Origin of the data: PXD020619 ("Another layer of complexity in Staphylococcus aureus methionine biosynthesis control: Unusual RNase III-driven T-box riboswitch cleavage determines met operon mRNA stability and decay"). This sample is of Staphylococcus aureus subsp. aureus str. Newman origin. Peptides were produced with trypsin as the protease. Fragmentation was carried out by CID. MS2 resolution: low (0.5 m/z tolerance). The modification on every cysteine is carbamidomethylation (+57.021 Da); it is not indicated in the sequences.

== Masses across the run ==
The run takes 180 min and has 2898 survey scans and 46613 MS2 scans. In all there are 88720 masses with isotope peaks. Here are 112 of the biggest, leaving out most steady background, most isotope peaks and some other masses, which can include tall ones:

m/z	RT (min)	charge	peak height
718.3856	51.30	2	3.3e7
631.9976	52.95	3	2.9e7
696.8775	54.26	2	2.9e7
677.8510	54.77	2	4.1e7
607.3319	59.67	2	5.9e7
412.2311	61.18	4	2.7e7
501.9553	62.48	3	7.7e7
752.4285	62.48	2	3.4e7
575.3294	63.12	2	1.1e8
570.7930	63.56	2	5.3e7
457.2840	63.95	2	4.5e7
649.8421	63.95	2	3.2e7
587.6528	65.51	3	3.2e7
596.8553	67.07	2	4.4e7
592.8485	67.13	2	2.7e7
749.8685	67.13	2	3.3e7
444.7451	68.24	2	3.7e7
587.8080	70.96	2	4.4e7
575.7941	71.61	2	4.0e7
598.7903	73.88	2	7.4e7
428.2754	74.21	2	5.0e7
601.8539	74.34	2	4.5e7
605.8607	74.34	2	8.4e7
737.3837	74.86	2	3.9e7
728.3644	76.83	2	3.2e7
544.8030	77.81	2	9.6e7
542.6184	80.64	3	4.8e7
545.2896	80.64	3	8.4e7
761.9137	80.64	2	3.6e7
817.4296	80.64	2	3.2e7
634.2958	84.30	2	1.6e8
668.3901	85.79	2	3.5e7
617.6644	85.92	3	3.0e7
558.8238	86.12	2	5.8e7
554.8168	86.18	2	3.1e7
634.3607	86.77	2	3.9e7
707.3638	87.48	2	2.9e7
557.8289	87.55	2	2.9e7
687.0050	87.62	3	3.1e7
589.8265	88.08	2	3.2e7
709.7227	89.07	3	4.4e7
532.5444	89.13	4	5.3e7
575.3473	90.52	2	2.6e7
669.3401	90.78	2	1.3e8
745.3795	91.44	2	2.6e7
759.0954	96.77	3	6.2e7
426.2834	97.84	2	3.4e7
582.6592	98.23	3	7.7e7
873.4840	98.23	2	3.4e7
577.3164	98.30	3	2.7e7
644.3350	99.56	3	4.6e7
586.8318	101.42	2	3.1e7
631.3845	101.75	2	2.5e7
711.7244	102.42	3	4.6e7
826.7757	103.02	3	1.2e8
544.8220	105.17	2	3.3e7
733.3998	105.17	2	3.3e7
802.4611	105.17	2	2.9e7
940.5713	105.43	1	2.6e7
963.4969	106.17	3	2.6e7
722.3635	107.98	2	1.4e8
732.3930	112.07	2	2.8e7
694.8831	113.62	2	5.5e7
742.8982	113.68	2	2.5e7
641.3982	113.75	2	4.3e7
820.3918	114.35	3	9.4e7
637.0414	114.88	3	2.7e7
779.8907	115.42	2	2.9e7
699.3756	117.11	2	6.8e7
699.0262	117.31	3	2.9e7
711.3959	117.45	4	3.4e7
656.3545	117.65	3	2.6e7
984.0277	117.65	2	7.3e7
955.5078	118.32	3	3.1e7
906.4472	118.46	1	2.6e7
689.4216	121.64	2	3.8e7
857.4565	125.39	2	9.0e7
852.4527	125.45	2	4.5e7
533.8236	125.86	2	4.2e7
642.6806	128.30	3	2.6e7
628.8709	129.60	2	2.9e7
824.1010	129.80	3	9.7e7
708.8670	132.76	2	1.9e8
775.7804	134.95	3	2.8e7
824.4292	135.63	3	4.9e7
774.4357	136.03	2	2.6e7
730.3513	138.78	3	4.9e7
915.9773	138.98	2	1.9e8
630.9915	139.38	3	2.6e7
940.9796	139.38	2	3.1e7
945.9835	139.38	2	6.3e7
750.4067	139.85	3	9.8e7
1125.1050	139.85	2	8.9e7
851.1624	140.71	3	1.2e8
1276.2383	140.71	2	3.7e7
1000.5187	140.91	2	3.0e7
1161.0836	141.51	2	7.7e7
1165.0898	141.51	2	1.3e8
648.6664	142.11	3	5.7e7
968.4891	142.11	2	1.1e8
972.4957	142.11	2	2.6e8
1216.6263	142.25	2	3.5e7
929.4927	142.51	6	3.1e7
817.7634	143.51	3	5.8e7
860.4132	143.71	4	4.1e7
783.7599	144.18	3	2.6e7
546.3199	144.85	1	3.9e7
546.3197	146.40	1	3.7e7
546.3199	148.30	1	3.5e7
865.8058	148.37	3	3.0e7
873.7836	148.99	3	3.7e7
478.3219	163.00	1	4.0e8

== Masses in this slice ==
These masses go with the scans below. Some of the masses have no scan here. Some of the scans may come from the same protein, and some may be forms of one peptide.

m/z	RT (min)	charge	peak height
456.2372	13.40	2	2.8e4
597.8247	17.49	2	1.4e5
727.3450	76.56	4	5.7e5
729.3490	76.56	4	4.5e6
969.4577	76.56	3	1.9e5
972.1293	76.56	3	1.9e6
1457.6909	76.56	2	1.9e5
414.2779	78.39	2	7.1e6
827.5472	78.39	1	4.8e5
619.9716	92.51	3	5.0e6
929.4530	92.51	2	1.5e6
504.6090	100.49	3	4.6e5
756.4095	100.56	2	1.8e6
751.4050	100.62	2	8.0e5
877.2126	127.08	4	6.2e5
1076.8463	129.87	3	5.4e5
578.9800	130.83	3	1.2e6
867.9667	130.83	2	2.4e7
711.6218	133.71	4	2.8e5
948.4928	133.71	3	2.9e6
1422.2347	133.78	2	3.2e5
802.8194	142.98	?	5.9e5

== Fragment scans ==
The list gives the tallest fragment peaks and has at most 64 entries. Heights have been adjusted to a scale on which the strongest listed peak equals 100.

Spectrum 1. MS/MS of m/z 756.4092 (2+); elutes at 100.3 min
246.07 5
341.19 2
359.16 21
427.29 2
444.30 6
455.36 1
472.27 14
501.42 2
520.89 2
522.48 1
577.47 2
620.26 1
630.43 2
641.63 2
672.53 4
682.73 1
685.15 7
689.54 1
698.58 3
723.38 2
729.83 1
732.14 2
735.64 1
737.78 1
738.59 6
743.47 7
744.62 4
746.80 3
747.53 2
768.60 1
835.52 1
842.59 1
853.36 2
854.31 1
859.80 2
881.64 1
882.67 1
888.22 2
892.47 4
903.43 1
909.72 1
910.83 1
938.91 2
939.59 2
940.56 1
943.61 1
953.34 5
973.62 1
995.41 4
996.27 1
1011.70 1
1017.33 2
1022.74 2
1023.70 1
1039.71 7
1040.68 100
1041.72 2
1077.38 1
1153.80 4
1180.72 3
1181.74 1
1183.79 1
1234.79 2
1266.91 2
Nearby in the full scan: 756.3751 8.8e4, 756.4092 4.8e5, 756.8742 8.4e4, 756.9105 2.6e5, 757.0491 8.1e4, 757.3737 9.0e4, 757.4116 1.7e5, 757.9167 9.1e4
Likeliest peptide: MNLIPTVIETTNR[+10.0083] [near certain]
Protein: ATP-dependent Clp protease proteolytic subunit (clpP, A6QF76)
Peaks accounted for:
246.07	b2
341.19	b3-H2O
359.16	b3
444.30	a4
472.27	b4
630.43	y5
743.47	y6
744.62	y6 13C
1040.68	y9
1041.72	y9 13C
1153.80	y10

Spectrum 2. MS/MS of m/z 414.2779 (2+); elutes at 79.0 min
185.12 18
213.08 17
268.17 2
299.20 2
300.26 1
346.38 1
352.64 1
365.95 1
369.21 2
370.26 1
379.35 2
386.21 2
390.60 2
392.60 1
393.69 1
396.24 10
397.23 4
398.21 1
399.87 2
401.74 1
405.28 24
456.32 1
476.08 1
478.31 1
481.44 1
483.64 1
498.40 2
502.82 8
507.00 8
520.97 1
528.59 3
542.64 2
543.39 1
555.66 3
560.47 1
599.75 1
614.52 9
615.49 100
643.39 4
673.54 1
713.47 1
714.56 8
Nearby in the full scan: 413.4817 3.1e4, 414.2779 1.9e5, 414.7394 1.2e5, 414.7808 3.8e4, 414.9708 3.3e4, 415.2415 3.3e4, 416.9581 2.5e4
Likeliest peptide: IVSFLIK[+8.0142] [near certain]
Protein: cysteine-S-conjugate beta-lyase (NWMN_0350, A0A0H3K6W7)
Peaks accounted for:
185.12	a2
213.08	b2
299.20	y5-H2O 2+
405.28	precursor-H2O 2+
528.59	y4
615.49	y5
714.56	y6

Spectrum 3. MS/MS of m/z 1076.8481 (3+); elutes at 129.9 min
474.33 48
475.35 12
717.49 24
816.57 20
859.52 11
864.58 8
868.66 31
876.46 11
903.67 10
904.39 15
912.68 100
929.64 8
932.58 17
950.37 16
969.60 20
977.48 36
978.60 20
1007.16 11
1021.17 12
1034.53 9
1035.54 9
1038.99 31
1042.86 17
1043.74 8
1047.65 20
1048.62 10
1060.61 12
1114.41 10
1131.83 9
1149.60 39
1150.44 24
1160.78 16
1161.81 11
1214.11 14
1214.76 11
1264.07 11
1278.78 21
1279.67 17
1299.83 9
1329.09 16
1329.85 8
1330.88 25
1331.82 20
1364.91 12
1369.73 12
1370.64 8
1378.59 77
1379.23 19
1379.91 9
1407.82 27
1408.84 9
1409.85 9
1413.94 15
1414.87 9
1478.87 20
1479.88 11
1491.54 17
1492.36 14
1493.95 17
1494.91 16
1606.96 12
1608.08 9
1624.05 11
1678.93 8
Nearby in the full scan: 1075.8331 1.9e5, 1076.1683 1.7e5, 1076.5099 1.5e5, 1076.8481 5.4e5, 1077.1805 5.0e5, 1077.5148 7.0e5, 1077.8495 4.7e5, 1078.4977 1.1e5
Likeliest peptide: DTDRDNFLTAEEAKEYGLIDEVMVPETK [near certain]
Protein: ATP-dependent Clp protease proteolytic subunit (clpP, A6QF76)
Peaks accounted for:
474.33	y4
475.35	y4 13C
717.49	b6
859.52	b15-H2O 2+
864.58	b7
868.66	b15 2+
932.58	y8
950.37	b16 2+
969.60	b17-H2O 2+
977.48	b8
1038.99	y27 3+
1047.65	y9
1048.62	y9 13C
1060.61	b9-H2O
1160.78	y10
1161.81	y10 13C
1278.78	b11
1279.67	b11 13C
1329.09	b23 2+
1330.88	y12
1331.82	y12 13C
1378.59	b24 2+
1407.82	b12
1408.84	b12 13C
1478.87	b13
1479.88	b13 13C
1491.54	b26 2+
1493.95	y13
1494.91	y13 13C
1606.96	b14
1608.08	b14 13C

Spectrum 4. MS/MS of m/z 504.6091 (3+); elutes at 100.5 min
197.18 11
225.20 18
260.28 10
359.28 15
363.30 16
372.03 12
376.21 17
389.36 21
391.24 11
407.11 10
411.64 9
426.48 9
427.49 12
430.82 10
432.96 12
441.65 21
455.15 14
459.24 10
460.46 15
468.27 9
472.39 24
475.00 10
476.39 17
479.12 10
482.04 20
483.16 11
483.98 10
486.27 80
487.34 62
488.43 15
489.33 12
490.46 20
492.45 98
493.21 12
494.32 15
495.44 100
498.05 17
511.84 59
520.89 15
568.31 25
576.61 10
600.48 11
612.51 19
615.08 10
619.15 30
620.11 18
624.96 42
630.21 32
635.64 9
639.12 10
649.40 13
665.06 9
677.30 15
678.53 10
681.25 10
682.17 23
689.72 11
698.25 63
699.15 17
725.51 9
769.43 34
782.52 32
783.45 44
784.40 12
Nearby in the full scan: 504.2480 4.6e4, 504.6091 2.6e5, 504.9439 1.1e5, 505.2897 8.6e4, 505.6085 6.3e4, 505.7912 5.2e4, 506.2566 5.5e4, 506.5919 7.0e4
Likeliest peptide: unidentified

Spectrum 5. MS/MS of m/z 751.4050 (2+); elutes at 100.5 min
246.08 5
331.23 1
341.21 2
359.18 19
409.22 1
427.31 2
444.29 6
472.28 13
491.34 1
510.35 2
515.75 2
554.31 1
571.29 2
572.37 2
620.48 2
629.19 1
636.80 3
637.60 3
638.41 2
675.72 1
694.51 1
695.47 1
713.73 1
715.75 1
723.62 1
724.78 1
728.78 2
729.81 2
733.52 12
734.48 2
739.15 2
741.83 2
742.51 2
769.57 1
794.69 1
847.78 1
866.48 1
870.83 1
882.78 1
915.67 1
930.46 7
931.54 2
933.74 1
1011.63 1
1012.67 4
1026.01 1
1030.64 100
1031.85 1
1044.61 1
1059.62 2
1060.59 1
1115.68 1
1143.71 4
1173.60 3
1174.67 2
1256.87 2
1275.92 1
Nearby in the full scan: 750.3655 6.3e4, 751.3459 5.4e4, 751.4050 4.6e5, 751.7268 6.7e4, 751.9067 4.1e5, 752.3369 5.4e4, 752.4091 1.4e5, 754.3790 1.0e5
Compared with scan 1, the neutral mass is about 10.01 Da lighter. Recurring here: scan 1's b2, b3 and b4. Shifted by that mass: that scan's y5 to 620.48, y6 to 733.52, y9 to 1030.64, y10 to 1143.71.
Likeliest peptide: MNLIPTVIETTNR [near certain]
Protein: ATP-dependent Clp protease proteolytic subunit (clpP, A6QF76)
Peaks accounted for:
246.08	b2
341.21	b3-H2O
359.18	b3
444.29	a4
472.28	b4
515.75	y9 2+
620.48	y5
733.52	y6
734.48	y6 13C
742.51	precursor-H2O 2+
1012.67	y9-H2O
1030.64	y9
1143.71	y10

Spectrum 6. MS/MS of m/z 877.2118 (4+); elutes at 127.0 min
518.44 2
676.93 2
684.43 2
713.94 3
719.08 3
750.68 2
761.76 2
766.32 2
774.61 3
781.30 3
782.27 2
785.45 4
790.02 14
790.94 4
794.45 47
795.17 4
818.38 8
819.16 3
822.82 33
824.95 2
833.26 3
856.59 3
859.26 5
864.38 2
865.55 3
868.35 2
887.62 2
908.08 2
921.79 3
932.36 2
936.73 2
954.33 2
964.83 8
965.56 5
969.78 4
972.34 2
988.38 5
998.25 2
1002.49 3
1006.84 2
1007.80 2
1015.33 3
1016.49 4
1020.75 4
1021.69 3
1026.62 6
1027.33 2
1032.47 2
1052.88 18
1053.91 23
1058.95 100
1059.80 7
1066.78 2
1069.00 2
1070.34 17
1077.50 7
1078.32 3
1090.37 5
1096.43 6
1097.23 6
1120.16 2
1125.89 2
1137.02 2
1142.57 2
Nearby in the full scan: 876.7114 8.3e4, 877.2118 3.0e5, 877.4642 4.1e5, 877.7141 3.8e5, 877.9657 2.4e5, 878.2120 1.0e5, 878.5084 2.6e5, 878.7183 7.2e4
Likeliest peptide: FALPNAEVM[+15.9949]IHQPLGGAQGQATEIEIAANHILK[+8.0142] [very likely]
Protein: ATP-dependent Clp protease proteolytic subunit (clpP, A6QF76)
Peaks accounted for:
518.44	y4
774.61	y7
887.62	y8
964.83	y19 2+ or y27 3+
1058.95	y30 3+
1070.34	y21 2+

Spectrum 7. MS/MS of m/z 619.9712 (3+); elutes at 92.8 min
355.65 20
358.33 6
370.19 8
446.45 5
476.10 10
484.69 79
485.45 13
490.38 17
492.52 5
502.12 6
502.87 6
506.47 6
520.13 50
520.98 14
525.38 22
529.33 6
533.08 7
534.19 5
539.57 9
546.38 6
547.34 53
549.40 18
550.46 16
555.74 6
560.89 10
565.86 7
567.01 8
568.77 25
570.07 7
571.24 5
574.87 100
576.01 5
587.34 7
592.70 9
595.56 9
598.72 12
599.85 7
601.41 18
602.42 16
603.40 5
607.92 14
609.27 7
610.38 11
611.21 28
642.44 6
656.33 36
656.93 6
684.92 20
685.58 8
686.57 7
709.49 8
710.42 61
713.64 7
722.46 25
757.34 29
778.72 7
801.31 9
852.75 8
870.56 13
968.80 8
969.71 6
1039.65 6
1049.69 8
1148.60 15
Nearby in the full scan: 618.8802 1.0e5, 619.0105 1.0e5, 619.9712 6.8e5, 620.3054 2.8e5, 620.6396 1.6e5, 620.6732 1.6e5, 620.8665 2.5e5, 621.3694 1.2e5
Likeliest peptide: SGDHVILPDDVYGGTFR[+10.0083] [near certain]
Protein: cysteine-S-conjugate beta-lyase (NWMN_0350, A0A0H3K6W7)
Peaks accounted for:
490.38	y4
520.13	y9 2+
525.38	b10 2+
529.33	y5-H2O
547.34	y5
565.86	b11-H2O 2+
568.77	y10 2+
574.87	b11 2+
609.27	b6
656.33	b12 2+
684.92	b13 2+
710.42	y6
713.64	b14 2+
722.46	b7
1039.65	y9
1049.69	b10
1148.60	b11

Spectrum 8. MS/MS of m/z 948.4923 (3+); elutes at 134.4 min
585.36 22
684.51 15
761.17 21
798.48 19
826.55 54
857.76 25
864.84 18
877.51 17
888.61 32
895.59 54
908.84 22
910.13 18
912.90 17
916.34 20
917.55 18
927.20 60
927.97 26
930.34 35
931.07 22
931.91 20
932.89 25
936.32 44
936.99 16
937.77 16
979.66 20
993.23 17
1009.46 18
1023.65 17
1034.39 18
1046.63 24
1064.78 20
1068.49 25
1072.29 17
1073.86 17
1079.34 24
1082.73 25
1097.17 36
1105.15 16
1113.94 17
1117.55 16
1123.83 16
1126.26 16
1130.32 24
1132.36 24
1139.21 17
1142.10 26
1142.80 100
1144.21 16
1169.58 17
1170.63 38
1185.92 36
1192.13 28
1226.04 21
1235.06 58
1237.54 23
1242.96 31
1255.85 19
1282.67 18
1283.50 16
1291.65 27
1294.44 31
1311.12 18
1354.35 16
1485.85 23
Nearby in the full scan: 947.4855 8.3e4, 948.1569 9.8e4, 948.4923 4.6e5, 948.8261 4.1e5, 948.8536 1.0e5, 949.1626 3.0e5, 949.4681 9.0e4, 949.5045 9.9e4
Likeliest peptide: FNIEFTTVDTTK[+8.0142]LEQIEGAIQSNTK[+8.0142] [very likely]
Protein: cysteine-S-conjugate beta-lyase (NWMN_0350, A0A0H3K6W7)
Peaks accounted for:
585.36	y5
826.55	y8
888.61	b15 2+
1009.46	b17 2+
1046.63	y19 2+
1068.49	y10
1073.86	b19 2+
1097.17	y20 2+
1130.32	b20 2+
1170.63	y21 2+
1235.06	y22 2+
1237.54	b22 2+
1291.65	y23 2+
1294.44	b23 2+

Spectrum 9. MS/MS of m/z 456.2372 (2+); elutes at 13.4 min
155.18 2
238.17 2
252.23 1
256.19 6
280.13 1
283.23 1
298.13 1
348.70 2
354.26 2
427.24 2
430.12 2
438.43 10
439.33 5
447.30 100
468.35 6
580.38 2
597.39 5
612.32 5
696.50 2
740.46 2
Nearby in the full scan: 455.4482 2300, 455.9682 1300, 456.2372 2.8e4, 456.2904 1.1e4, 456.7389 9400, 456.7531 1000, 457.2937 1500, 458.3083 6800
Likeliest peptide: QSVENAQK[+8.0142] [near certain]
Protein: cysteine-S-conjugate beta-lyase (NWMN_0350, A0A0H3K6W7)
Peaks accounted for:
155.18	y1
283.23	y2
354.26	y3
427.24	b4-NH3
447.30	precursor-H2O 2+
468.35	y4
597.39	y5
612.32	b6-NH3
740.46	b7-NH3

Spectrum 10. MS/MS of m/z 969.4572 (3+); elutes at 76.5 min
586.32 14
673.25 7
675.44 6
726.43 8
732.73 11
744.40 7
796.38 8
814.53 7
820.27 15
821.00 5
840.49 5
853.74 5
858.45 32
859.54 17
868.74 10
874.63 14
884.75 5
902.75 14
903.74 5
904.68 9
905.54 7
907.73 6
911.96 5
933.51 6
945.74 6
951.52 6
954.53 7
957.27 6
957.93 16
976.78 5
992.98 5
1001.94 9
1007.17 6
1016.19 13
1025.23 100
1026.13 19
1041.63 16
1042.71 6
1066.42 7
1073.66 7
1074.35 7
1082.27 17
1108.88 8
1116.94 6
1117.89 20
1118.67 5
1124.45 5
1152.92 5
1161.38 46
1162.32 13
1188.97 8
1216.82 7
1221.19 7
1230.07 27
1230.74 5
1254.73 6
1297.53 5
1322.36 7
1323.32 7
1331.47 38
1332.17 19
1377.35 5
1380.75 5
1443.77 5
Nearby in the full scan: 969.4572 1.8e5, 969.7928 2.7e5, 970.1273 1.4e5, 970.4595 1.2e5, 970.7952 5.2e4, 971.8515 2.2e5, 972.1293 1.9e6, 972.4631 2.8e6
Likeliest peptide: GVEYHSANPPLYDSSTFHQTSLGGDVK [near certain]
Protein: cysteine-S-conjugate beta-lyase (NWMN_0350, A0A0H3K6W7)
Peaks accounted for:
586.32	b5
675.44	y7
726.43	b7-H2O
732.73	y14 2+
744.40	b7
820.27	y23 3+
840.49	b8-H2O
858.45	b8
859.54	b8 13C
874.63	y24 3+
904.68	y9
933.51	b17 2+
976.78	y18 2+
1001.94	b18 2+
1016.19	y19-H2O 2+
1025.23	y19 2+
1041.63	y10
1042.71	y10 13C
1082.27	y20 2+
1117.89	y21 2+
1161.38	y22 2+
1216.82	b22 2+
1230.07	y23 2+
1331.47	b25 2+
1380.75	b26 2+
1443.77	b13

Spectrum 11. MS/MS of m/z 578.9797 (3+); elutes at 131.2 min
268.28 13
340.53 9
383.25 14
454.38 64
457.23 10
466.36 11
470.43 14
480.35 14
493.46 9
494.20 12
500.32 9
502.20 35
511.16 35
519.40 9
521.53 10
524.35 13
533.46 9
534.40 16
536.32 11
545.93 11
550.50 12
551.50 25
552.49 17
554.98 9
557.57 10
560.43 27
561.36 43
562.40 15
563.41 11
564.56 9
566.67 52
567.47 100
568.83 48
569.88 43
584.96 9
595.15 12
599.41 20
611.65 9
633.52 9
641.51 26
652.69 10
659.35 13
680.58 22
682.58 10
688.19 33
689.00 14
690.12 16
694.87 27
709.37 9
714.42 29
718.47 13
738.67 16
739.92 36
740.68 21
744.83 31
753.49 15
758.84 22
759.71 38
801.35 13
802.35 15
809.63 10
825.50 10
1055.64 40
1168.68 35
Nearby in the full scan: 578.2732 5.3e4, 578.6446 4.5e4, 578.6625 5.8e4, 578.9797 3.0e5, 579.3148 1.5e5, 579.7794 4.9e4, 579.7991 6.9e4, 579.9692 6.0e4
Likeliest peptide: LSVGLEDPDELIADIK[+8.0142] [near certain]
Protein: cysteine-S-conjugate beta-lyase (NWMN_0350, A0A0H3K6W7)
Peaks accounted for:
268.28	y2
383.25	y3
454.38	y4
470.43	b5
511.16	y9 2+
519.40	b10-H2O 2+
567.47	y5
568.83	y10 2+
584.96	b11 2+
599.41	b6
633.52	y11 2+
641.51	b12 2+
680.58	y6
690.12	y12 2+
714.42	b7
718.47	y13 2+
809.63	y7
1055.64	b10
1168.68	b11

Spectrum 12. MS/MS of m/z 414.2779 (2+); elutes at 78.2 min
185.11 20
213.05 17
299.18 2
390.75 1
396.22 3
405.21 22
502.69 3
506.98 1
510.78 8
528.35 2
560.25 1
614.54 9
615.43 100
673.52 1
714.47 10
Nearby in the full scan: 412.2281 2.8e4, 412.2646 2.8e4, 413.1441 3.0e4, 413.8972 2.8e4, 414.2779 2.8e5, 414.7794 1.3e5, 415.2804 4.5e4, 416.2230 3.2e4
The same precursor as scan 2. The peaks in common include scan 2's b2, y5 and y6.
Likeliest peptide: IVSFLIK[+8.0142] [near certain]
Protein: cysteine-S-conjugate beta-lyase (NWMN_0350, A0A0H3K6W7)
Peaks accounted for:
185.11	a2
213.05	b2
299.18	y5-H2O 2+
405.21	precursor-H2O 2+
560.25	b5
615.43	y5
673.52	b6
714.47	y6

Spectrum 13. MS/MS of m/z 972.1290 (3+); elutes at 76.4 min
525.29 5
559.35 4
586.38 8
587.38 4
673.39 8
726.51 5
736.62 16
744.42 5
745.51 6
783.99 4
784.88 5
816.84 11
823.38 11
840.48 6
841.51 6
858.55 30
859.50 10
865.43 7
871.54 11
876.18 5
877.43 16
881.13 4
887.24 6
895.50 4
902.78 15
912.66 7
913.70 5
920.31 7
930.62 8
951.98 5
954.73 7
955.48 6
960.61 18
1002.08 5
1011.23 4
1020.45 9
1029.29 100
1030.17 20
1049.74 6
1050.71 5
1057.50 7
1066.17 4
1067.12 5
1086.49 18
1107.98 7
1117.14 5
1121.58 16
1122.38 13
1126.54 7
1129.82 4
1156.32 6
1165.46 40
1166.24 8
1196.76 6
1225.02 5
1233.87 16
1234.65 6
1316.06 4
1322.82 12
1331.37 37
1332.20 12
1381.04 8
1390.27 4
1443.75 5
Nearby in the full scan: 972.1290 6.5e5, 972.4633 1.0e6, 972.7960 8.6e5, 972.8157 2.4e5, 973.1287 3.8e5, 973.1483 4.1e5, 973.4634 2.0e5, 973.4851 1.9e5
Relative to scan 10, the neutral mass is about 8.02 Da heavier. Recurring here: that scan's b5, b7, b8, b13, b18 2+ and b25 2+. Shifted by that mass, divided by the ion's charge: that scan's y9 to 912.66, y10 to 1049.74, y14 2+ to 736.62, y19 2+ to 1029.29, y20 2+ to 1086.49.
Likeliest peptide: GVEYHSANPPLYDSSTFHQTSLGGDVK[+8.0142] [near certain]
Protein: cysteine-S-conjugate beta-lyase (NWMN_0350, A0A0H3K6W7)
Peaks accounted for:
586.38	b5
587.38	b5 13C
673.39	b6
736.62	y14 2+
744.42	b7
840.48	b8-H2O
841.51	b8-NH3
858.55	b8
859.50	b8 13C
877.43	y24 3+
895.50	y9-NH3
912.66	y9
913.70	y9 13C
1002.08	b18 2+
1029.29	y19 2+
1049.74	y10
1066.17	b19 2+
1086.49	y20 2+
1121.58	y21 2+
1165.46	y22 2+ or b11
1196.76	y11
1233.87	y23 2+
1331.37	b25 2+
1443.75	b13

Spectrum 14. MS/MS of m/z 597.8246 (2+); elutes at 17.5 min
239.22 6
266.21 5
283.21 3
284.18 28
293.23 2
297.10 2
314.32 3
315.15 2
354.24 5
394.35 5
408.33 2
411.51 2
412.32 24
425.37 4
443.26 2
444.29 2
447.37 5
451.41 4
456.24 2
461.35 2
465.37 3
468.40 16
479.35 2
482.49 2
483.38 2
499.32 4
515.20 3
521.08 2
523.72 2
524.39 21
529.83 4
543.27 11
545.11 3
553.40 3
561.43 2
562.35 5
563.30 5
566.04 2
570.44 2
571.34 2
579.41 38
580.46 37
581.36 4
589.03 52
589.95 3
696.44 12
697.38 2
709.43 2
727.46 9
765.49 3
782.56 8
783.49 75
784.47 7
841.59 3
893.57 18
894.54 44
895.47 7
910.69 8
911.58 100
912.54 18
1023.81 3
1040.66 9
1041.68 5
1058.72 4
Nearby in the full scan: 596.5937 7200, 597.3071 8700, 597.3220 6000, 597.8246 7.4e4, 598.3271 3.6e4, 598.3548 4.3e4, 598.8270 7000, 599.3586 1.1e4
Against scan 9, the neutral mass is about 283.17 Da heavier. Shared peaks include that scan's y2, y3 and y4.
Likeliest peptide: FK[+8.0142]QSVENAQK[+8.0142] [near certain]
Protein: cysteine-S-conjugate beta-lyase (NWMN_0350, A0A0H3K6W7)
Peaks accounted for:
283.21	y2
284.18	b2
354.24	y3
394.35	b3-H2O
412.32	b3
451.41	y4-NH3
468.40	y4
499.32	b4
524.39	y9 2+
570.44	a5
579.41	y5-H2O
589.03	precursor-H2O 2+
696.44	y6
697.38	y6 13C
709.43	b6-H2O
727.46	b6
765.49	y7-H2O
783.49	y7
784.47	y7 13C
841.59	b7
893.57	y8-H2O
894.54	b8-H2O or y8-NH3
911.58	y8
912.54	b8
1040.66	b9
1041.68	b9 13C

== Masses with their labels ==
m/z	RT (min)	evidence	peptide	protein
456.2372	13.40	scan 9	QSVENAQK[+8.0142]	cysteine-S-conjugate beta-lyase (A0A0H3K6W7)
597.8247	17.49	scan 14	FK[+8.0142]QSVENAQK[+8.0142]	cysteine-S-conjugate beta-lyase (A0A0H3K6W7)
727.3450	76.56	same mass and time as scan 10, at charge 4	GVEYHSANPPLYDSSTFHQTSLGGDVK	cysteine-S-conjugate beta-lyase (A0A0H3K6W7)
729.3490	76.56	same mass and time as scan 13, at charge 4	GVEYHSANPPLYDSSTFHQTSLGGDVK[+8.0142]	cysteine-S-conjugate beta-lyase (A0A0H3K6W7)
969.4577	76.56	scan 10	GVEYHSANPPLYDSSTFHQTSLGGDVK	cysteine-S-conjugate beta-lyase (A0A0H3K6W7)
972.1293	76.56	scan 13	GVEYHSANPPLYDSSTFHQTSLGGDVK[+8.0142]	cysteine-S-conjugate beta-lyase (A0A0H3K6W7)
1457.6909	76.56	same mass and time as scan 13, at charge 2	GVEYHSANPPLYDSSTFHQTSLGGDVK[+8.0142]	cysteine-S-conjugate beta-lyase (A0A0H3K6W7)
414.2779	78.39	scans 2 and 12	IVSFLIK[+8.0142]	cysteine-S-conjugate beta-lyase (A0A0H3K6W7)
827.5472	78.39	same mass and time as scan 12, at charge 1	IVSFLIK[+8.0142]	cysteine-S-conjugate beta-lyase (A0A0H3K6W7)
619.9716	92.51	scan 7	SGDHVILPDDVYGGTFR[+10.0083]	cysteine-S-conjugate beta-lyase (A0A0H3K6W7)
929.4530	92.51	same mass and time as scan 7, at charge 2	SGDHVILPDDVYGGTFR[+10.0083]	cysteine-S-conjugate beta-lyase (A0A0H3K6W7)
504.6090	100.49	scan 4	unlabelled	-
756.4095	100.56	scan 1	MNLIPTVIETTNR[+10.0083]	clpP
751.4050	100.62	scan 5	MNLIPTVIETTNR	clpP
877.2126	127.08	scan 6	FALPNAEVM[+15.9949]IHQPLGGAQGQATEIEIAANHILK[+8.0142]	clpP
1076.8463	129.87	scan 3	DTDRDNFLTAEEAKEYGLIDEVMVPETK	clpP
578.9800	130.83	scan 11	LSVGLEDPDELIADIK[+8.0142]	cysteine-S-conjugate beta-lyase (A0A0H3K6W7)
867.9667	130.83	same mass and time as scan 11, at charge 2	LSVGLEDPDELIADIK[+8.0142]	cysteine-S-conjugate beta-lyase (A0A0H3K6W7)
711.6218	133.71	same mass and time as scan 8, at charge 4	FNIEFTTVDTTK[+8.0142]LEQIEGAIQSNTK[+8.0142]	cysteine-S-conjugate beta-lyase (A0A0H3K6W7)
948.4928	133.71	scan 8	FNIEFTTVDTTK[+8.0142]LEQIEGAIQSNTK[+8.0142]	cysteine-S-conjugate beta-lyase (A0A0H3K6W7)
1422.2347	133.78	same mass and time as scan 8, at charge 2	FNIEFTTVDTTK[+8.0142]LEQIEGAIQSNTK[+8.0142]	cysteine-S-conjugate beta-lyase (A0A0H3K6W7)
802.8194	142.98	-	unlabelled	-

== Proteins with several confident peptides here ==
- Scans 1, 3, 5 and 6: 3 peptides of ATP-dependent Clp protease proteolytic subunit (clpP, A6QF76). These scans cover residues 1-13, 113-145 and 168-195 of its 195 residues.
- Scans 2, 7, 8, 9, 10, 11, 12, 13 and 14: 7 peptides of cysteine-S-conjugate beta-lyase (NWMN_0350, A0A0H3K6W7). These scans cover residues 16-42, 88-104, 113-137, 250-266 and 354-369 of its 386 residues.